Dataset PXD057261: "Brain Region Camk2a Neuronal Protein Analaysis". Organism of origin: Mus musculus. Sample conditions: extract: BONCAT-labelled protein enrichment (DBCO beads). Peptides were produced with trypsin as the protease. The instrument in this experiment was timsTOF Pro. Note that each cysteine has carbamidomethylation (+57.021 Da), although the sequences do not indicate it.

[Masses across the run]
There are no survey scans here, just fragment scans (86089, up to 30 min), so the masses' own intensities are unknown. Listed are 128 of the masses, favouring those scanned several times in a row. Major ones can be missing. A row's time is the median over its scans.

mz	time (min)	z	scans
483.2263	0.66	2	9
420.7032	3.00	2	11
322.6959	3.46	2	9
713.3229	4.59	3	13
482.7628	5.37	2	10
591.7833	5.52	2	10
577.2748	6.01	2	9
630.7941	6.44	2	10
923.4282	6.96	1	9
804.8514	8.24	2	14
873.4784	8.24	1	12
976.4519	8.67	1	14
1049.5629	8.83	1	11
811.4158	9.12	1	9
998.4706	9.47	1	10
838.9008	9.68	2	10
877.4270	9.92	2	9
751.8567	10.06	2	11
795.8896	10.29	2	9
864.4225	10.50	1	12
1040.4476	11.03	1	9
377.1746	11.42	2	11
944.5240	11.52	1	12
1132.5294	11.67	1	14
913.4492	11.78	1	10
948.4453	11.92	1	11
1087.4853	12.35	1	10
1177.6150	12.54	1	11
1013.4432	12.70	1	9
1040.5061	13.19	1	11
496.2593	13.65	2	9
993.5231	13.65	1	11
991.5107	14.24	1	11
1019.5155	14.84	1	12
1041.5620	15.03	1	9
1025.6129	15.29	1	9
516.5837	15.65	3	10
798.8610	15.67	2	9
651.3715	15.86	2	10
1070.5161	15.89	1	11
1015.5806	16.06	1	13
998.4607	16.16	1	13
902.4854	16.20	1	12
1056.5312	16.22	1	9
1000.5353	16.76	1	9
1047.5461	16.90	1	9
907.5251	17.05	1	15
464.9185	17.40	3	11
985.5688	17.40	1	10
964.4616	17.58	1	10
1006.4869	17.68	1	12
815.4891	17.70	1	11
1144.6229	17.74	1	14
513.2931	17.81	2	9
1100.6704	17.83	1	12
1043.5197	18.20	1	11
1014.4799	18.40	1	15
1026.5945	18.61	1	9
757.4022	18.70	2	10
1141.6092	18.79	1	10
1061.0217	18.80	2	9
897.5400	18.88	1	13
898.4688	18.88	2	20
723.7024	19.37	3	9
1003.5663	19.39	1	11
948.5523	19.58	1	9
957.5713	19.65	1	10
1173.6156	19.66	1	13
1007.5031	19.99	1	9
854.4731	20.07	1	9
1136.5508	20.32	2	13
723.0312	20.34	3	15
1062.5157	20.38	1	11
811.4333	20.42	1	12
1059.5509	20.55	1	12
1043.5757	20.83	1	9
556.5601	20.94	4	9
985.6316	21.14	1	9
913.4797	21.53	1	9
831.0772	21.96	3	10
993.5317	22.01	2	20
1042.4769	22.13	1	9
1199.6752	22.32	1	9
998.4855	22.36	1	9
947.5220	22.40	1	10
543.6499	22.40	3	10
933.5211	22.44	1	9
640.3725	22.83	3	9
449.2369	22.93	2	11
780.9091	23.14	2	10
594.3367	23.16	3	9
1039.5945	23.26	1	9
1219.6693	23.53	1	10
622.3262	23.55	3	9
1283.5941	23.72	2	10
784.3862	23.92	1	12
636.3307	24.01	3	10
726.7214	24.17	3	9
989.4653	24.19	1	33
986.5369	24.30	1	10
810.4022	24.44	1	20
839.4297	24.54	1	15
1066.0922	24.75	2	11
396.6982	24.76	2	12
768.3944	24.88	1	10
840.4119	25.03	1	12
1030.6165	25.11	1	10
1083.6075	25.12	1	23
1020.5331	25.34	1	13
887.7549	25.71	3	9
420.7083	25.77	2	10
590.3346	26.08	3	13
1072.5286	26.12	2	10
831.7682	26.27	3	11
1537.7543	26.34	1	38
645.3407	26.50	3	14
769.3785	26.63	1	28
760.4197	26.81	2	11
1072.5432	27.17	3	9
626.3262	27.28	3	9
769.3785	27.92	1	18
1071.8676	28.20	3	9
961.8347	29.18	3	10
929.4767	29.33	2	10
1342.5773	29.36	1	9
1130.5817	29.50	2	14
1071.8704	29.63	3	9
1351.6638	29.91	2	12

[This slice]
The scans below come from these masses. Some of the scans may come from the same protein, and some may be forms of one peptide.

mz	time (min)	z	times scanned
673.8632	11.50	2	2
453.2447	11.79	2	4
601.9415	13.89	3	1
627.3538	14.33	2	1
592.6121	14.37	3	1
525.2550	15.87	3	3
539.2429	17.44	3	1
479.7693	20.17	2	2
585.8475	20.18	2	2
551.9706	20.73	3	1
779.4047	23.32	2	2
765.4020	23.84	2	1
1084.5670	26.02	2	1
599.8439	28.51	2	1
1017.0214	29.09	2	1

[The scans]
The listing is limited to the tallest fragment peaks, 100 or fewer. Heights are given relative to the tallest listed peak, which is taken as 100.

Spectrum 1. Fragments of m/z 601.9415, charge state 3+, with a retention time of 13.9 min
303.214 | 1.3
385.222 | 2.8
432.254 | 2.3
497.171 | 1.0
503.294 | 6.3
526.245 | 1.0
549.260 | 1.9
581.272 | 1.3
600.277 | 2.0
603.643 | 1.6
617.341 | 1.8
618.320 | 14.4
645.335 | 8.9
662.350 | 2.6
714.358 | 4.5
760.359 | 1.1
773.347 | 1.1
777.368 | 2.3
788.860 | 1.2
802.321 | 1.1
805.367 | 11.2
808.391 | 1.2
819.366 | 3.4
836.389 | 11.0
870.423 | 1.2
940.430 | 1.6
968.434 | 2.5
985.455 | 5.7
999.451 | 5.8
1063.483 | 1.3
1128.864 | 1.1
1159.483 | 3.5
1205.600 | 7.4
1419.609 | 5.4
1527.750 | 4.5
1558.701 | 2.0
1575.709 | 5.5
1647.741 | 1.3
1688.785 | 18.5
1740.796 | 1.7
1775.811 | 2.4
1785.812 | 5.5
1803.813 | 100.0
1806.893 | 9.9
Proposed sequence: DIRPYCYW[Dioxidation]DAEKR, probability 90%
Protein: Aspartate aminotransferase, cytoplasmic (Got1, P05201)
Marked peaks:
mz,ion
1803.813,p
1688.785,y12
618.320,y5
805.367,b6
836.389,y6
645.335,b5
503.294,y4
999.451,y7
1575.709,y11
1419.609,y10
1159.483,y8
819.366,y6-NH3
385.222,b3
968.434,b7
432.254,y3
777.368,a6
617.341,a5
940.430,a7
303.214,y2

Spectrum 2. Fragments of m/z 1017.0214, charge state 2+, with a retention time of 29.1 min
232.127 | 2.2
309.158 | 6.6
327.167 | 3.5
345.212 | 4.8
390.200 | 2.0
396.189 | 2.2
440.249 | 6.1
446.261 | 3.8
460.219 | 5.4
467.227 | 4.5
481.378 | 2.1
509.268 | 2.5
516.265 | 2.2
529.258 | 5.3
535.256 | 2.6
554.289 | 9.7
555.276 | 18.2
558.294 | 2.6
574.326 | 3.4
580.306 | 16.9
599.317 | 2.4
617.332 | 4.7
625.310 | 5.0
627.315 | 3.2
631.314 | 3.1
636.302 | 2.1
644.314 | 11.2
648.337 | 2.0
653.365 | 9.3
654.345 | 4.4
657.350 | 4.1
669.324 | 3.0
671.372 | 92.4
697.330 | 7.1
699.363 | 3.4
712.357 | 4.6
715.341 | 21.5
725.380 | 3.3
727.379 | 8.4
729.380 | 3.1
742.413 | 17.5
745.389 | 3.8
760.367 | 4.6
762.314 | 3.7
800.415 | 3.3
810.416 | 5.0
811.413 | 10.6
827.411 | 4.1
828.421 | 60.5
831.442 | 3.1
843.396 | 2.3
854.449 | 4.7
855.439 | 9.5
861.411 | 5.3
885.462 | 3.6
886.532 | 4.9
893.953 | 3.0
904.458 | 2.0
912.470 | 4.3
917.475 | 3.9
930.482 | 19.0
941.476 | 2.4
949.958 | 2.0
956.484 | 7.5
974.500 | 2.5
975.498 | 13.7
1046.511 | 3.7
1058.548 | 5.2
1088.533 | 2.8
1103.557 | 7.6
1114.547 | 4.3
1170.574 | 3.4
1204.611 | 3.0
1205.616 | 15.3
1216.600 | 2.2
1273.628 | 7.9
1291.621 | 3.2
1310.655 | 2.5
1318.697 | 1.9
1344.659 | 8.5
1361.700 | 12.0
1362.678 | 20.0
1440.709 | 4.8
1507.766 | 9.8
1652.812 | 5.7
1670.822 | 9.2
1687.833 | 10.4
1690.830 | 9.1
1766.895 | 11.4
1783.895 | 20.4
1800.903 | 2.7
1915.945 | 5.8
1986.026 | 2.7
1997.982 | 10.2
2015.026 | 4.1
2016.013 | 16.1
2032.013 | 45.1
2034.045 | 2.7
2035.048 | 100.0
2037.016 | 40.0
Proposed sequence: FTPNPSAIFQTSAPQTLNV, probability 99%
Protein: MAP6 domain-containing protein 1 (Map6d1, Q14BB9)
Marked peaks:
mz,ion
671.372,y6
828.421,b8
715.341,b7
1783.895,b17-H2O
1362.678,b13
930.482,y9
742.413,y7
580.306,int PNPSAI
1205.616,y11
975.498,b9
1766.895,y17-H2O
644.314,b6
811.413,b8-NH3
1687.833,y16
554.289,int PQTLN
653.365,y6-H2O
1670.822,b16-H2O
1344.659,b13-H2O
1273.628,b12-H2O
1103.557,b10
697.330,b7-H2O
309.158,int PNP
440.249,int PQTL
1915.945,b18
460.219,b4
1058.548,y10
810.416,b8-H2O
345.212,y3
467.227,int PNPSA
654.345,y6-NH3
912.470,y9-H2O
446.261,y4
327.167,int PQT
574.326,y5
725.380,y7-NH3
1291.621,b12
1204.611,b11
396.189,int PNPS
232.127,y2
1318.697,y12

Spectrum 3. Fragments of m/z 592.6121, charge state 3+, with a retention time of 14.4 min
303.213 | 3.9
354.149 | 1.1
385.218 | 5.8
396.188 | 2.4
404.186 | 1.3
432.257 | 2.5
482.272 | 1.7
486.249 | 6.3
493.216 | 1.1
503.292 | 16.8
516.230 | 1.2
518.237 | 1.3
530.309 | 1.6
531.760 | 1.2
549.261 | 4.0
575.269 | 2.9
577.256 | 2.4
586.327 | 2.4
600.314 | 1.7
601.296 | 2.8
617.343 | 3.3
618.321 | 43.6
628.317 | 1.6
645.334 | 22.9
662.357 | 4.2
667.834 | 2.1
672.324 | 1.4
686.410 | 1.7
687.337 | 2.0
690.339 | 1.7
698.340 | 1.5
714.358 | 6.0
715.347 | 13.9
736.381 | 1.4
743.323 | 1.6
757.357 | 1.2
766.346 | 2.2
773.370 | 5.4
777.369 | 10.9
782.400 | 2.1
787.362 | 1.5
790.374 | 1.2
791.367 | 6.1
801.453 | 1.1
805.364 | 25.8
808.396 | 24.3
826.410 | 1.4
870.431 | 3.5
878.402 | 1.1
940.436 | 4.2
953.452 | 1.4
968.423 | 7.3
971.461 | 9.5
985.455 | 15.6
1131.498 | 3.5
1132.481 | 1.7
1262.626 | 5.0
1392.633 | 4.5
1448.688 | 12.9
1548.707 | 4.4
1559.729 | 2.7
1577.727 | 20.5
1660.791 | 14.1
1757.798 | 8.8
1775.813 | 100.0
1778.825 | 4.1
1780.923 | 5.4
Compared with scan 1, the neutral mass is about 27.99 Da lighter. The peaks in common include that scan's b3, b5, b6, b7, y2, y3, y4 and y5. Shifted by that mass: scan 1's y6 to 808.396, y7 to 971.461, y8 to 1131.498, y12 to 1660.791.
Proposed sequence: DIRPYCYW[Trp->Kynurenin]DAEKR, probability 90%
Protein: Aspartate aminotransferase, cytoplasmic (Got1, P05201)
Marked peaks:
mz,ion
1775.813,p
618.321,y5
805.364,b6
808.396,y6
645.334,b5
503.292,y4
1660.791,y12
777.369,a6
971.461,y7
968.423,b7
791.367,y6-NH3
385.218,b3
940.436,a7
303.213,y2
1131.498,y8
617.343,a5
601.296,y5-NH3
432.257,y3
396.188,y6-NH3^2
577.256,int RPYC
600.314,y5-H2O
482.272,b4
628.317,b5-NH3
530.309,int IRPY
787.362,b6-H2O
953.452,y7-H2O
790.374,y6-H2O

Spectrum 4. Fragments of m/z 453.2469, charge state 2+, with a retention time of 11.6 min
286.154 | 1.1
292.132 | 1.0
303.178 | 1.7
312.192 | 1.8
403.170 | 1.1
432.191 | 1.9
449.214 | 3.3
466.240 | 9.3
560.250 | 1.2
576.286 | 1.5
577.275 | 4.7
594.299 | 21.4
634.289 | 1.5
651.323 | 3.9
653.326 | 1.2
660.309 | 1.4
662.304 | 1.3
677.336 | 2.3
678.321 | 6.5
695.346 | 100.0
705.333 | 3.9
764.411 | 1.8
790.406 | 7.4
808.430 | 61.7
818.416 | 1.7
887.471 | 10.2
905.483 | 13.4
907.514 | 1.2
Proposed sequence: PLTQYQR, probability 99%
Protein: MAP6 domain-containing protein 1 (Map6d1, Q14BB9)
Marked peaks:
mz,ion
695.346,y5
808.430,y6
594.299,y4
905.483,p
466.240,y3
678.321,y5-NH3
577.275,y4-NH3
449.214,y3-NH3
677.336,y5-H2O
312.192,b3
303.178,y2
576.286,y4-H2O
286.154,y2-NH3

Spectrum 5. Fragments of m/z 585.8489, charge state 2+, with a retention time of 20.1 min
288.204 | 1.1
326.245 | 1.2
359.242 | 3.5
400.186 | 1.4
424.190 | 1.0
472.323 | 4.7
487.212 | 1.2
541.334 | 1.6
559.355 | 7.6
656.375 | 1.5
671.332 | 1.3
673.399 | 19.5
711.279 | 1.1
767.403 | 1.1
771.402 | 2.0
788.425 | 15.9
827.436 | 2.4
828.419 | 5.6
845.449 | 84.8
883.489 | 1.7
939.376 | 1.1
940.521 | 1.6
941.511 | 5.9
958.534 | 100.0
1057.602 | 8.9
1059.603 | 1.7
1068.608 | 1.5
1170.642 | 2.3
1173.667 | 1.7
Proposed sequence: LVLGDNSLAIR, probability 99%
Protein: Aspartate aminotransferase, cytoplasmic (Got1, P05201)
Marked peaks:
mz,ion
958.534,y9
845.449,y8
673.399,y6
788.425,y7
1057.602,y10
559.355,y5
941.511,y9-NH3
828.419,y8-NH3
472.323,y4
359.242,y3
827.436,y8-H2O
771.402,y7-NH3
883.489,b9
940.521,y9-H2O
656.375,y6-NH3
400.186,int LGDN
326.245,b3
288.204,y2

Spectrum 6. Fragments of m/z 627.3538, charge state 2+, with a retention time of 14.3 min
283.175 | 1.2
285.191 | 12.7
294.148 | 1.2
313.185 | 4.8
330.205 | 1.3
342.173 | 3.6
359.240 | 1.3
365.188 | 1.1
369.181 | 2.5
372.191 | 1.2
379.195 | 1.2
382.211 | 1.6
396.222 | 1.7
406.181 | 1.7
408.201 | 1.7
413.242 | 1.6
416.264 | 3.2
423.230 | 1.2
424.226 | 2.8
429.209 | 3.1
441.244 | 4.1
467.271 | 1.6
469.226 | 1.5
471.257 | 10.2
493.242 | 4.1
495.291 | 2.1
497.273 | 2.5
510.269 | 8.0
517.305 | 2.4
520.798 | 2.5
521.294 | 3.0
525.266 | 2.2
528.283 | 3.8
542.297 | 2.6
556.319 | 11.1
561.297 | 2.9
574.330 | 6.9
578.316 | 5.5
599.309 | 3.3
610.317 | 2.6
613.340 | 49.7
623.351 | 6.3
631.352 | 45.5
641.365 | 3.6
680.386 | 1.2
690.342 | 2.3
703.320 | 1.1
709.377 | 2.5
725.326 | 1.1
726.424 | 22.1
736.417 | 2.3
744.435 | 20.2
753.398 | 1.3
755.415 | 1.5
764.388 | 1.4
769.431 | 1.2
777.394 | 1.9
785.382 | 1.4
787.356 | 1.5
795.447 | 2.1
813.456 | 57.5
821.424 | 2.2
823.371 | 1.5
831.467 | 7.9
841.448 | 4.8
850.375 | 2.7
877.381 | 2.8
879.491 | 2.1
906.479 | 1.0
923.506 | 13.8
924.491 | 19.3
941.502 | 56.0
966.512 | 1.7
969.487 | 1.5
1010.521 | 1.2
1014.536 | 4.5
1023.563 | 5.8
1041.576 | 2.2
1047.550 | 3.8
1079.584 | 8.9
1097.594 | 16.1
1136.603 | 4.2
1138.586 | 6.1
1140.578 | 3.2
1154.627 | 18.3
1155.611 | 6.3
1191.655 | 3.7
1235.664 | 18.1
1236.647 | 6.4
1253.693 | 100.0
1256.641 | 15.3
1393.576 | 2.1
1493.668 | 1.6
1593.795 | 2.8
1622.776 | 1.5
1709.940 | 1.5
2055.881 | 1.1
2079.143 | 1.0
Proposed sequence: VGGVQS[Dehydrated]LGGTGALR, probability 80%
Protein: Aspartate aminotransferase, cytoplasmic (Got1, P05201), if the peptide is right
Marked peaks:
mz,ion
1253.693,p
813.456,y9
941.502,y10
613.340,y7-H2O
631.352,y7
726.424,y8-H2O
744.435,y8
924.491,y10-NH3
1154.627,y13
1097.594,y12
923.506,y10-H2O
285.191,a4
556.319,y6-H2O
471.257,y10^2
1079.584,b13
510.269,b6
574.330,y6
623.351,b7
1023.563,y11-NH3
313.185,b4
1136.603,y13-H2O
441.244,b5
493.242,b6-NH3
416.264,y4
424.226,b5-NH3
520.798,y11^2
517.305,y5
821.424,b10-NH3
795.447,y9-H2O
966.512,b12
359.240,y3
423.230,b5-H2O
680.386,b8

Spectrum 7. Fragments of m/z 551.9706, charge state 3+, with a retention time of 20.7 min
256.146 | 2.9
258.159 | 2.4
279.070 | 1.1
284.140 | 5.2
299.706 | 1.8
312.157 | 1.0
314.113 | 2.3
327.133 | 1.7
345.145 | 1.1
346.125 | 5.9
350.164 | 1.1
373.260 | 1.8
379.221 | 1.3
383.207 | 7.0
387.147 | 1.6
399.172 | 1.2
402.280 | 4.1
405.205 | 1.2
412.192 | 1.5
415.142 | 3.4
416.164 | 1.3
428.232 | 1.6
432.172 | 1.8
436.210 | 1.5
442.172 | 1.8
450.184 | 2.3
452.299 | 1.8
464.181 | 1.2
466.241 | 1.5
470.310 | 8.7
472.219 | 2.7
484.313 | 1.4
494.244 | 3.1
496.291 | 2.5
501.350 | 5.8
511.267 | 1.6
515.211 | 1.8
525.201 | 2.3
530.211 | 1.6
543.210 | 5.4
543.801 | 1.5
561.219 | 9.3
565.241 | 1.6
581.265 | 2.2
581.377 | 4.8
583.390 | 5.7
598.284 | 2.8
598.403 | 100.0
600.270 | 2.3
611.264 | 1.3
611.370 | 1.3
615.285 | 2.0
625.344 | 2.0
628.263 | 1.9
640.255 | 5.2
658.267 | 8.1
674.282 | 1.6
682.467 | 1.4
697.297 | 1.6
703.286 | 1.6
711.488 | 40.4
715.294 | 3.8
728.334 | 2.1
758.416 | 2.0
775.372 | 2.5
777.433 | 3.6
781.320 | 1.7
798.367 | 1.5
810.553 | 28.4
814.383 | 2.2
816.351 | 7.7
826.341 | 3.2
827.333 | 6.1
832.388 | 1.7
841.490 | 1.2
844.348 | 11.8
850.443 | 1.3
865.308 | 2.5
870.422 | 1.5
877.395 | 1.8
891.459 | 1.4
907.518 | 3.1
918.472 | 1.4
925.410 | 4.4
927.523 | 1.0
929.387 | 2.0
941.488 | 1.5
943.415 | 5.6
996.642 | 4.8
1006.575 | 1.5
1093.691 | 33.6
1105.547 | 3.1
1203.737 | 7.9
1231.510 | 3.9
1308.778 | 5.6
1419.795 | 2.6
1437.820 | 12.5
Proposed sequence: TDESQPWVLPVVRK, probability 99%
Protein: Aspartate aminotransferase, cytoplasmic (Got1, P05201)
Marked peaks:
mz,ion
598.403,y5
711.488,y6
1093.691,y9
810.553,y7
1437.820,y12
844.348,b7
561.219,b5
658.267,b6
816.351,a7
383.207,int PWV
346.125,b3
501.350,y4
943.415,b8
1308.778,y11
543.210,b5-H2O
284.140,int PW
640.255,b6-H2O
996.642,y8
581.377,y5-NH3
925.410,b8-H2O
402.280,y3
415.142,b4-H2O
826.341,b7-H2O
256.146,int PW-CO
1419.795,y12-H2O
496.291,int PWVL
452.299,int PVVR
299.706,y5^2
511.267,int QPWV
611.370,y10^2

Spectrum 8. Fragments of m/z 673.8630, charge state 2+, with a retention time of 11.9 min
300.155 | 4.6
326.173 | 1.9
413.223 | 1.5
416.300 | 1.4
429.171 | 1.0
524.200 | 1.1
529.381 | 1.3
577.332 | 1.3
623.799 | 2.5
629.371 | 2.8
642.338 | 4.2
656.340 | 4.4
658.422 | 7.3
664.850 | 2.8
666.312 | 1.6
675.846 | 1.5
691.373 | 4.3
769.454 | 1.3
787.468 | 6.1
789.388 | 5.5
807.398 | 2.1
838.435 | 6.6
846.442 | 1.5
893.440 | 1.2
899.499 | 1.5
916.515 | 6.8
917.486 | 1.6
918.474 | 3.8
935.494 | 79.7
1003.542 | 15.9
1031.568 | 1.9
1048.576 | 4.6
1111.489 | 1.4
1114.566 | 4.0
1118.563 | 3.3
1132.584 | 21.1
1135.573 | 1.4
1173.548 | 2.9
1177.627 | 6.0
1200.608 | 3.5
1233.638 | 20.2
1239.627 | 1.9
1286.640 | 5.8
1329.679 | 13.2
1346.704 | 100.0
Proposed sequence: LTESEEELLRK, probability 99%
Protein: Protein ZNF365 (Znf365, Q8BG89)
Marked peaks:
mz,ion
1132.584,y9
1233.638,y10
1003.542,y8
658.422,y5
916.515,y7
787.468,y6
1114.566,y9-H2O
1200.608,b10
664.850,p-H2O^2
326.173,b3-H2O
416.300,y3
769.454,y6-H2O
529.381,y4

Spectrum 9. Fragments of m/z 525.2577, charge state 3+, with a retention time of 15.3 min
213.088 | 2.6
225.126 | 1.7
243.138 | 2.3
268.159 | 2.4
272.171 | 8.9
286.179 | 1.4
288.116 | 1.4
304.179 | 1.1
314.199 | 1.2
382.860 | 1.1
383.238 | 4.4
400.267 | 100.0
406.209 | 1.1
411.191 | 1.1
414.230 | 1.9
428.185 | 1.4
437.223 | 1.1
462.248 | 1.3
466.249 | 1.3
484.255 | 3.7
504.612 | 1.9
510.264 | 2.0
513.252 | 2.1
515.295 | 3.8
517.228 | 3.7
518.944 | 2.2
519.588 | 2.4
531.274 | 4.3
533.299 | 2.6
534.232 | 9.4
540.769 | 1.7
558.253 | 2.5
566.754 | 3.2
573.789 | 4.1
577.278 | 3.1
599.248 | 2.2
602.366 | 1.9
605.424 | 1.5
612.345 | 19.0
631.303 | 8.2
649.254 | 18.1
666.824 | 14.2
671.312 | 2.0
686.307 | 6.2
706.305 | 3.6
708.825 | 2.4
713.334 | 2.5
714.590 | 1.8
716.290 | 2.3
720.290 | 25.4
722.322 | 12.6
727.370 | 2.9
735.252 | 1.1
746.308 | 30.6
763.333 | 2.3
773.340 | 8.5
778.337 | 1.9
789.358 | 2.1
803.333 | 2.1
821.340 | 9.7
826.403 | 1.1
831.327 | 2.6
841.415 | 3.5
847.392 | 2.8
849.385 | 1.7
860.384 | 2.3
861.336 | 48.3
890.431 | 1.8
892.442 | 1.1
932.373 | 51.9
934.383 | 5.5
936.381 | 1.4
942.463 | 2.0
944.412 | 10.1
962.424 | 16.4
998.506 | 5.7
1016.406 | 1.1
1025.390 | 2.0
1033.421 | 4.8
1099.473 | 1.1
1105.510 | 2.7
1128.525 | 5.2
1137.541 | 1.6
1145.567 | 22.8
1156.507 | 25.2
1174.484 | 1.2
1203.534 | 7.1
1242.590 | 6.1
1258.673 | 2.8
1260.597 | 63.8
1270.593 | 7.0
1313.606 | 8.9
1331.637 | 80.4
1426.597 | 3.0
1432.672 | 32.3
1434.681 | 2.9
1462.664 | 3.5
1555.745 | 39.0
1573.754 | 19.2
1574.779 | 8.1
Proposed sequence: [Formyl]-LTADFRDDPDPRK, probability 70%; else LT[Formyl]ADFRDDPDPRK, probability 10%
Protein: Aspartate aminotransferase, cytoplasmic (Got1, P05201), if the peptide is right
Marked peaks for the first candidate:
mz,ion
400.267,y3
1331.637,y11
1260.597,y10
1432.672,y12
1156.507,b10-H2O
1145.567,y9
1573.754,p
612.345,y5
962.424,b8
944.412,b8-H2O
534.232,int DFRD
1313.606,y11-H2O
1242.590,y10-H2O
998.506,y8
1128.525,y9-NH3
383.238,y3-NH3
515.295,y4
727.370,y6
847.392,b7
213.088,int DP
558.253,b5-H2O
519.588,p-NH3^3
243.138,b2
225.126,b2-H2O
286.179,a3
1174.484,b10
304.179,int FR
411.191,b4-H2O

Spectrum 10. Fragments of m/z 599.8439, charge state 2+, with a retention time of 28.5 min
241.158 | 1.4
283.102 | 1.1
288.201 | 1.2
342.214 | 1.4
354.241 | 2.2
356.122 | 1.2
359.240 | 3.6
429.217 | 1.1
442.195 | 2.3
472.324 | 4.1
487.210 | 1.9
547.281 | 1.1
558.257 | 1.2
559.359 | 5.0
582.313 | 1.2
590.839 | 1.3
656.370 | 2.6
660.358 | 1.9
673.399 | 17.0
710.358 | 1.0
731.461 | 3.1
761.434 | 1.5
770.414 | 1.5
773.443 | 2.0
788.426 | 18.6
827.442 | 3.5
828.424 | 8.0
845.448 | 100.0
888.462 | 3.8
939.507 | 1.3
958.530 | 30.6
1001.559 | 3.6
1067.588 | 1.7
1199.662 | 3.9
Compared with scan 5, the neutral mass is about 27.99 Da heavier. Recurring here: scan 5's y2, y3, y4, y5, y6, y7, y8 and y9. Shifted by that mass: scan 5's b3 to 354.241.
Proposed sequence: [Formyl]-LVLGDNSLAIR, probability 85%
Protein: Aspartate aminotransferase, cytoplasmic (Got1, P05201)
Marked peaks:
mz,ion
845.448,y8
958.530,y9
788.426,y7
673.399,y6
828.424,y8-NH3
559.359,y5
472.324,y4
359.240,y3
827.442,y8-H2O
656.370,y6-NH3
354.241,b3
770.414,y7-H2O
342.214,y3-NH3
241.158,b2
590.839,p-H2O^2
288.201,y2

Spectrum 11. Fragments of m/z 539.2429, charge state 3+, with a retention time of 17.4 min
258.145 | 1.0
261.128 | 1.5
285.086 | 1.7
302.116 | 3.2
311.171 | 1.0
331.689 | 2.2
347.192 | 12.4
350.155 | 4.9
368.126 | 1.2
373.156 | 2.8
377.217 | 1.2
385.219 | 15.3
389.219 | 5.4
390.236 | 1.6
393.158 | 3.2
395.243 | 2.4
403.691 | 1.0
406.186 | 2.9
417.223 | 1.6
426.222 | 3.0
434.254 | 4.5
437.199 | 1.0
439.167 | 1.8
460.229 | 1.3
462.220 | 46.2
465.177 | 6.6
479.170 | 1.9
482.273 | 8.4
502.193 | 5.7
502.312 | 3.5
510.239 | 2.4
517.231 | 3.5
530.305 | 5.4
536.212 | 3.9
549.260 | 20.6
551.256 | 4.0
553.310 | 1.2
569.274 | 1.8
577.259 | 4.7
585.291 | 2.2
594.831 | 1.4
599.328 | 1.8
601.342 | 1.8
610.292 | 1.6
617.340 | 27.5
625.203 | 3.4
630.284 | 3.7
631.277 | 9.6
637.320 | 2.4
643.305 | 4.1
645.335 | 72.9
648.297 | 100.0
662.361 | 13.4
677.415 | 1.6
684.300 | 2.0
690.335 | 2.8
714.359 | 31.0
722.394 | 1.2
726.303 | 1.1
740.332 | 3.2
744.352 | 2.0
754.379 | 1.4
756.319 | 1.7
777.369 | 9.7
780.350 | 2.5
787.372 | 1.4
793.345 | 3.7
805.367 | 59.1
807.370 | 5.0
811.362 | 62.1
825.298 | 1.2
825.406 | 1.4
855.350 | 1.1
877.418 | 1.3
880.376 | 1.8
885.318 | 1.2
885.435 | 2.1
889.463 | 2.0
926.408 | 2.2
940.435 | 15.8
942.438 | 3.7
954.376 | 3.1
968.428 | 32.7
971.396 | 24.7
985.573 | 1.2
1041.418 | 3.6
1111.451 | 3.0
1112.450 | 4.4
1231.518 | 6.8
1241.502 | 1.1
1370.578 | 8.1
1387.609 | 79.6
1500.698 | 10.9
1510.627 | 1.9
Relative to scan 3, the neutral mass is about 160.11 Da lighter. Shared peaks include scan 3's b3, b4, b5, b6 and b7. Shifted by that mass: that scan's y6 to 648.297 (y5 here), y7 to 811.362 (y6 here), y8 to 971.396 (y7 here), y12 to 1500.698 (y11 here).
Proposed sequence: DIRPYCYWDAEK, probability 99%
Protein: Aspartate aminotransferase, cytoplasmic (Got1, P05201)
Marked peaks:
mz,ion
648.297,y5
1387.609,y10
645.335,b5
811.362,y6
805.367,b6
462.220,y4
968.428,b7
617.340,a5
971.396,y7
940.435,a7
385.219,b3
347.192,y3
1500.698,y11
777.369,a6
631.277,y5-NH3
482.273,b4
1370.578,y10-NH3
1231.518,y9
465.177,int YWD
502.193,int WDAE
530.305,int IRPY
577.259,int RPYC
536.212,int YWDA
793.345,y6-H2O
630.284,y5-H2O
302.116,int WD
954.376,y7-NH3
406.186,y6^2
417.223,int RPY
885.318,int PYCYWD
726.303,b11-H2O^2
258.145,y2-H2O

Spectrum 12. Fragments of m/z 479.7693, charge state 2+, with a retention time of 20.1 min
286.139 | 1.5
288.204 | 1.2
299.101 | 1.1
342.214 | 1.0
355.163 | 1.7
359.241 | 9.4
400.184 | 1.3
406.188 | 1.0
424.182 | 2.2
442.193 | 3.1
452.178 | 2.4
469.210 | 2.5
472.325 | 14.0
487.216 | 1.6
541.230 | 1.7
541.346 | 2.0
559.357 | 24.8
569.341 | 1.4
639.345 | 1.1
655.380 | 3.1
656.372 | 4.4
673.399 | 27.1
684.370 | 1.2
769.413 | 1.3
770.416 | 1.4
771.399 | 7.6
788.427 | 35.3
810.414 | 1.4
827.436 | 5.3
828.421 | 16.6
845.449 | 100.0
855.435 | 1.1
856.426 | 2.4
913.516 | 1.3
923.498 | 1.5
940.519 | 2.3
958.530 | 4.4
Compared with scan 5, the neutral mass is about 212.16 Da lighter. Recurring here: that scan's y2, y3, y4, y5, y6, y7 and y8.
Proposed sequence: LGDNSLAIR, probability 99%
Protein: Aspartate aminotransferase, cytoplasmic (Got1, P05201)
Marked peaks:
mz,ion
845.449,y8
788.427,y7
673.399,y6
559.357,y5
828.421,y8-NH3
472.325,y4
359.241,y3
771.399,y7-NH3
827.436,y8-H2O
958.530,p
656.372,y6-NH3
469.210,b5-H2O
541.346,y5-H2O
487.216,b5
286.139,b3
770.416,y7-H2O
400.184,b4
288.204,y2
342.214,y3-NH3

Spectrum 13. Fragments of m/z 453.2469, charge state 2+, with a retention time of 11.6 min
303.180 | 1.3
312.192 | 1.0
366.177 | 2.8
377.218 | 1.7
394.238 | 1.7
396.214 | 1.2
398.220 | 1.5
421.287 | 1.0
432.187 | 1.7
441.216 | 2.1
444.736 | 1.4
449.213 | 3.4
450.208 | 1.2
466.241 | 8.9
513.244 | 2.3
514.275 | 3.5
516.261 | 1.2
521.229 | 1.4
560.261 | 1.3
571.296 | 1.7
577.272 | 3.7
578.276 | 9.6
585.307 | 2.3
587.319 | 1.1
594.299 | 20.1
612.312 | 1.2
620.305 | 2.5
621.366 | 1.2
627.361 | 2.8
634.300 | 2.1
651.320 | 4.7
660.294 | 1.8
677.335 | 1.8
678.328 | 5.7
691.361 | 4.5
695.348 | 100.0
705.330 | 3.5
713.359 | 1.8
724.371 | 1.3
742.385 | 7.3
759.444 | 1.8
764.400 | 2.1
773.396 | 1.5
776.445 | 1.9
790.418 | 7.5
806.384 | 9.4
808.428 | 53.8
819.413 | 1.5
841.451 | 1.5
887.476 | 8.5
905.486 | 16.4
The same precursor as scan 4 and at about the same time. Shared peaks include scan 4's b3, y2, y3, y4, y5 and y6.
Proposed sequence: PLTQYQR, probability 99%
Protein: MAP6 domain-containing protein 1 (Map6d1, Q14BB9)
Marked peaks:
mz,ion
695.348,y5
808.428,y6
594.299,y4
905.486,p
466.241,y3
790.418,y6-H2O
577.272,y4-NH3
449.213,y3-NH3
585.307,b5-H2O
677.335,y5-H2O
713.359,b6-H2O
444.736,p-NH3^2
303.180,y2
312.192,b3

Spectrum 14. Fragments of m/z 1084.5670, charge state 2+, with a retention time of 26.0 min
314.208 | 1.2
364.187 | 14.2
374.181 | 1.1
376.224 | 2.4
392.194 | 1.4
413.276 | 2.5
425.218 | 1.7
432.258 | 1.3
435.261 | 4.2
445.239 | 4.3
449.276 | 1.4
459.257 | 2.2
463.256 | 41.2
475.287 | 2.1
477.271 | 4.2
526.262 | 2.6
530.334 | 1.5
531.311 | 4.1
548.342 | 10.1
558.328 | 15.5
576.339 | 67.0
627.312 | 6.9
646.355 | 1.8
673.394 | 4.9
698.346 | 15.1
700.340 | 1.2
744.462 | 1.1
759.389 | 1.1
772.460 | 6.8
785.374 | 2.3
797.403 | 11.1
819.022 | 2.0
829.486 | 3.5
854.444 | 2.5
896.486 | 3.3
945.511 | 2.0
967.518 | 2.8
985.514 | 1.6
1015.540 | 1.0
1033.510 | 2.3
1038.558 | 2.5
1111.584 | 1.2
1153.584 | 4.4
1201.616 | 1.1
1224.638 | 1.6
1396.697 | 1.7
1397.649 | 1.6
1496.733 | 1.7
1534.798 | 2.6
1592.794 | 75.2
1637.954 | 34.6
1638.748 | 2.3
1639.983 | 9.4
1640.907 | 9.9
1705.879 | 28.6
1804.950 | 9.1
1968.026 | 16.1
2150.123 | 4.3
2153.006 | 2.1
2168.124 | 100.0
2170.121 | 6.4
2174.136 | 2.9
Proposed sequence: TVYVLPVGDADAAVVATTSYR, probability 99%
Protein: MAP6 domain-containing protein 1 (Map6d1, Q14BB9)
Marked peaks:
mz,ion
2168.124,p
1592.794,y16
576.339,b5
463.256,b4
1705.879,y17
1968.026,y19
558.328,b5-H2O
698.346,y6
364.187,b3
548.342,a5
1804.950,y18
627.312,y5
772.460,b7
673.394,b6
1153.584,y11
445.239,b4-H2O
435.261,a4
829.486,b8
896.486,y8
967.518,y9
526.262,y4
1038.558,y10
376.224,int YVL
425.218,y3
1224.638,y12
744.462,a7
1201.616,b12
1015.540,b10

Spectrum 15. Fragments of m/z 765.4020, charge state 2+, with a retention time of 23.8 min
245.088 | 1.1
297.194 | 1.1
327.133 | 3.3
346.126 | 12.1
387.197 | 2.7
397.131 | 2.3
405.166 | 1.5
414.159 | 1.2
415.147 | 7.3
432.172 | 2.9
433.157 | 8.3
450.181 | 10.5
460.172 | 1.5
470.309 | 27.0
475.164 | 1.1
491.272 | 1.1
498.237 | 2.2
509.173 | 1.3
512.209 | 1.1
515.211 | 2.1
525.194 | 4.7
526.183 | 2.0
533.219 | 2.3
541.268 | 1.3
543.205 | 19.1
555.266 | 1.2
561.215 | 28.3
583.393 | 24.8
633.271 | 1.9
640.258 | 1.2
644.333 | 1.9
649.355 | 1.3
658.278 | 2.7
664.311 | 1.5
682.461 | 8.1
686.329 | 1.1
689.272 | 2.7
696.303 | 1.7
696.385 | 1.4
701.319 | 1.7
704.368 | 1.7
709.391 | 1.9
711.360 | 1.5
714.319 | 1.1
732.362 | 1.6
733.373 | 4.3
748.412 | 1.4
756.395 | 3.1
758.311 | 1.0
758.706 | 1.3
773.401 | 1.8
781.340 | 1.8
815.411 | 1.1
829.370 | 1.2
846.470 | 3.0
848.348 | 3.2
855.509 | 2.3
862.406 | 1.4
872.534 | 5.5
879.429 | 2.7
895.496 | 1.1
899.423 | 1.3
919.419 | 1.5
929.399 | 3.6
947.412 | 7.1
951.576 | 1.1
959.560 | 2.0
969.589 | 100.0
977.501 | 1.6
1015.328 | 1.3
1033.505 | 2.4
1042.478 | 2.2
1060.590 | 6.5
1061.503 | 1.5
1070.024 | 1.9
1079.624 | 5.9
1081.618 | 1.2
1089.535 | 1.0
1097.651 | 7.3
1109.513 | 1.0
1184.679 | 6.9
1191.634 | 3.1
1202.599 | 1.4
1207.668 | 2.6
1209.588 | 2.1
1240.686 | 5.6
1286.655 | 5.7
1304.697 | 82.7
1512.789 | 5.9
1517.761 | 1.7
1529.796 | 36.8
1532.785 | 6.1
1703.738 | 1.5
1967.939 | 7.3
Relative to scan 7, this peptide measures about 124.10 Da lighter. Recurring here: that scan's b3 and b5. Shifted by that mass: that scan's y8 to 872.534 (y7 here), y9 to 969.589 (y8 here), y11 to 1184.679 (y10 here).
Proposed sequence: TDESQPW[Trp->Kynurenin]VLPVVR, probability 90%
Protein: Aspartate aminotransferase, cytoplasmic (Got1, P05201)
Marked peaks:
mz,ion
969.589,y8
1529.796,p
561.215,b5
470.309,y4
583.393,y5
543.205,b5-H2O
346.126,b3
433.157,b4
682.461,y6
415.147,b4-H2O
1097.651,y9
947.412,b8
1184.679,y10
872.534,y7
929.399,b8-H2O
848.348,b7
756.395,p-H2O^2
855.509,y7-NH3
533.219,a5
1042.478,b9-H2O
919.419,a8
640.258,b6-H2O

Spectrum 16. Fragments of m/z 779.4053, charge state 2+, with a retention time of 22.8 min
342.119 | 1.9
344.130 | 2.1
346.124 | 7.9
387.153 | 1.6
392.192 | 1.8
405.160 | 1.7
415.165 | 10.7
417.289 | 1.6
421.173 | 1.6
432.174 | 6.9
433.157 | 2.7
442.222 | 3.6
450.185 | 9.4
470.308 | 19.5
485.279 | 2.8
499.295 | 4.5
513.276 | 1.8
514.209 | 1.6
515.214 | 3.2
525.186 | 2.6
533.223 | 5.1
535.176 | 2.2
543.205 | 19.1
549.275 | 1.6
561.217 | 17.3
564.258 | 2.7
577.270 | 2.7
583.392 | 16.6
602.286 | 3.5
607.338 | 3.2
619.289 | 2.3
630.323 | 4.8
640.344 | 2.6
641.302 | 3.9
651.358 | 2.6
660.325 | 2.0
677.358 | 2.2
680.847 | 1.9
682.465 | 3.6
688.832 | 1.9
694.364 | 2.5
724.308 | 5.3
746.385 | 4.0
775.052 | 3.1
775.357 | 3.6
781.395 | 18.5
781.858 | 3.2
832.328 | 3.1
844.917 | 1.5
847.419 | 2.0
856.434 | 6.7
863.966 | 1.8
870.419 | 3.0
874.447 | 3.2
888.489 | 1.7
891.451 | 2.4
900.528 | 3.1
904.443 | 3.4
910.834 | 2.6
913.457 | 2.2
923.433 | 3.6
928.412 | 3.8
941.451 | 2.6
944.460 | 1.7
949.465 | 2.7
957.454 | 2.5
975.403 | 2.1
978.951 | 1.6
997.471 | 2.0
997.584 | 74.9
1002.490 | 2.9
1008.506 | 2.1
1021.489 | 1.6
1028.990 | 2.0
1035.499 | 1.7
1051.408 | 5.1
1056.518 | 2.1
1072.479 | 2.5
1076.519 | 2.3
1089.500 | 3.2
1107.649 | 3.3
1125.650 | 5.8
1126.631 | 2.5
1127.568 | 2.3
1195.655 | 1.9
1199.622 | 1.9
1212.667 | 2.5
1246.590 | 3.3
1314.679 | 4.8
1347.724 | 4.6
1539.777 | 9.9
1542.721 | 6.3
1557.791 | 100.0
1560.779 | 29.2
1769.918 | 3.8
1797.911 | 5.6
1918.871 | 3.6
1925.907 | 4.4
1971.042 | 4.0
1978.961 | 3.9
Against scan 15, the neutral mass is about 28.01 Da heavier. The peaks in common include scan 15's b3, b4, b5, y4, y5 and y6. Shifted by that mass: scan 15's b8 to 975.403, y7 to 900.528, y8 to 997.584, y9 to 1125.650, y10 to 1212.667.
Proposed sequence: TDESQPW[Dioxidation]VLPVVR, probability 90%
Protein: Aspartate aminotransferase, cytoplasmic (Got1, P05201)
Marked peaks:
mz,ion
1557.791,p
997.584,y8
470.308,y4
543.205,b5-H2O
561.217,b5
583.392,y5
346.124,b3
1125.650,y9
533.223,a5
499.295,y8^2
682.465,y6
900.528,y7
433.157,b4
1212.667,y10
975.403,b8
1195.655,y10-NH3
405.160,a4

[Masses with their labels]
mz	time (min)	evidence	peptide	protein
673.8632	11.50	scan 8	LTESEEELLRK	Znf365
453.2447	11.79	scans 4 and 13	PLTQYQR	Map6d1
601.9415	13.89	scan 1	DIRPYCYW[Dioxidation]DAEKR	Got1
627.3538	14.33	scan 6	VGGVQS[Dehydrated]LGGTGALR (uncertain)	Got1, if the peptide is right
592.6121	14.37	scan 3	DIRPYCYW[Trp->Kynurenin]DAEKR	Got1
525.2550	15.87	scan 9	[Formyl]-LTADFRDDPDPRK (uncertain)	Got1, if the peptide is right
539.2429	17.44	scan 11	DIRPYCYWDAEK	Got1
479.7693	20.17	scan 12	LGDNSLAIR	Got1
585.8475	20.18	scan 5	LVLGDNSLAIR	Got1
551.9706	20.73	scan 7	TDESQPWVLPVVRK	Got1
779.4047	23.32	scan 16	TDESQPW[Dioxidation]VLPVVR	Got1
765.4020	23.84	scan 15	TDESQPW[Trp->Kynurenin]VLPVVR	Got1
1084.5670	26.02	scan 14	TVYVLPVGDADAAVVATTSYR	Map6d1
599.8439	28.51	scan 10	[Formyl]-LVLGDNSLAIR	Got1
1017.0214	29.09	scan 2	FTPNPSAIFQTSAPQTLNV	Map6d1

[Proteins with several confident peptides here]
- Scans 1, 3, 5, 7, 10, 11, 12, 15 and 16: 6 peptides of Aspartate aminotransferase, cytoplasmic (Got1, P05201). These scans cover residues 43-56, 87-97 and 155-167 of its 413 residues. Scans 6 and 9 may belong here too.
- Scans 2, 4, 13 and 14: 3 peptides of MAP6 domain-containing protein 1 (Map6d1, Q14BB9). These scans cover residues 65-71, 107-127 and 173-191 of its 191 residues.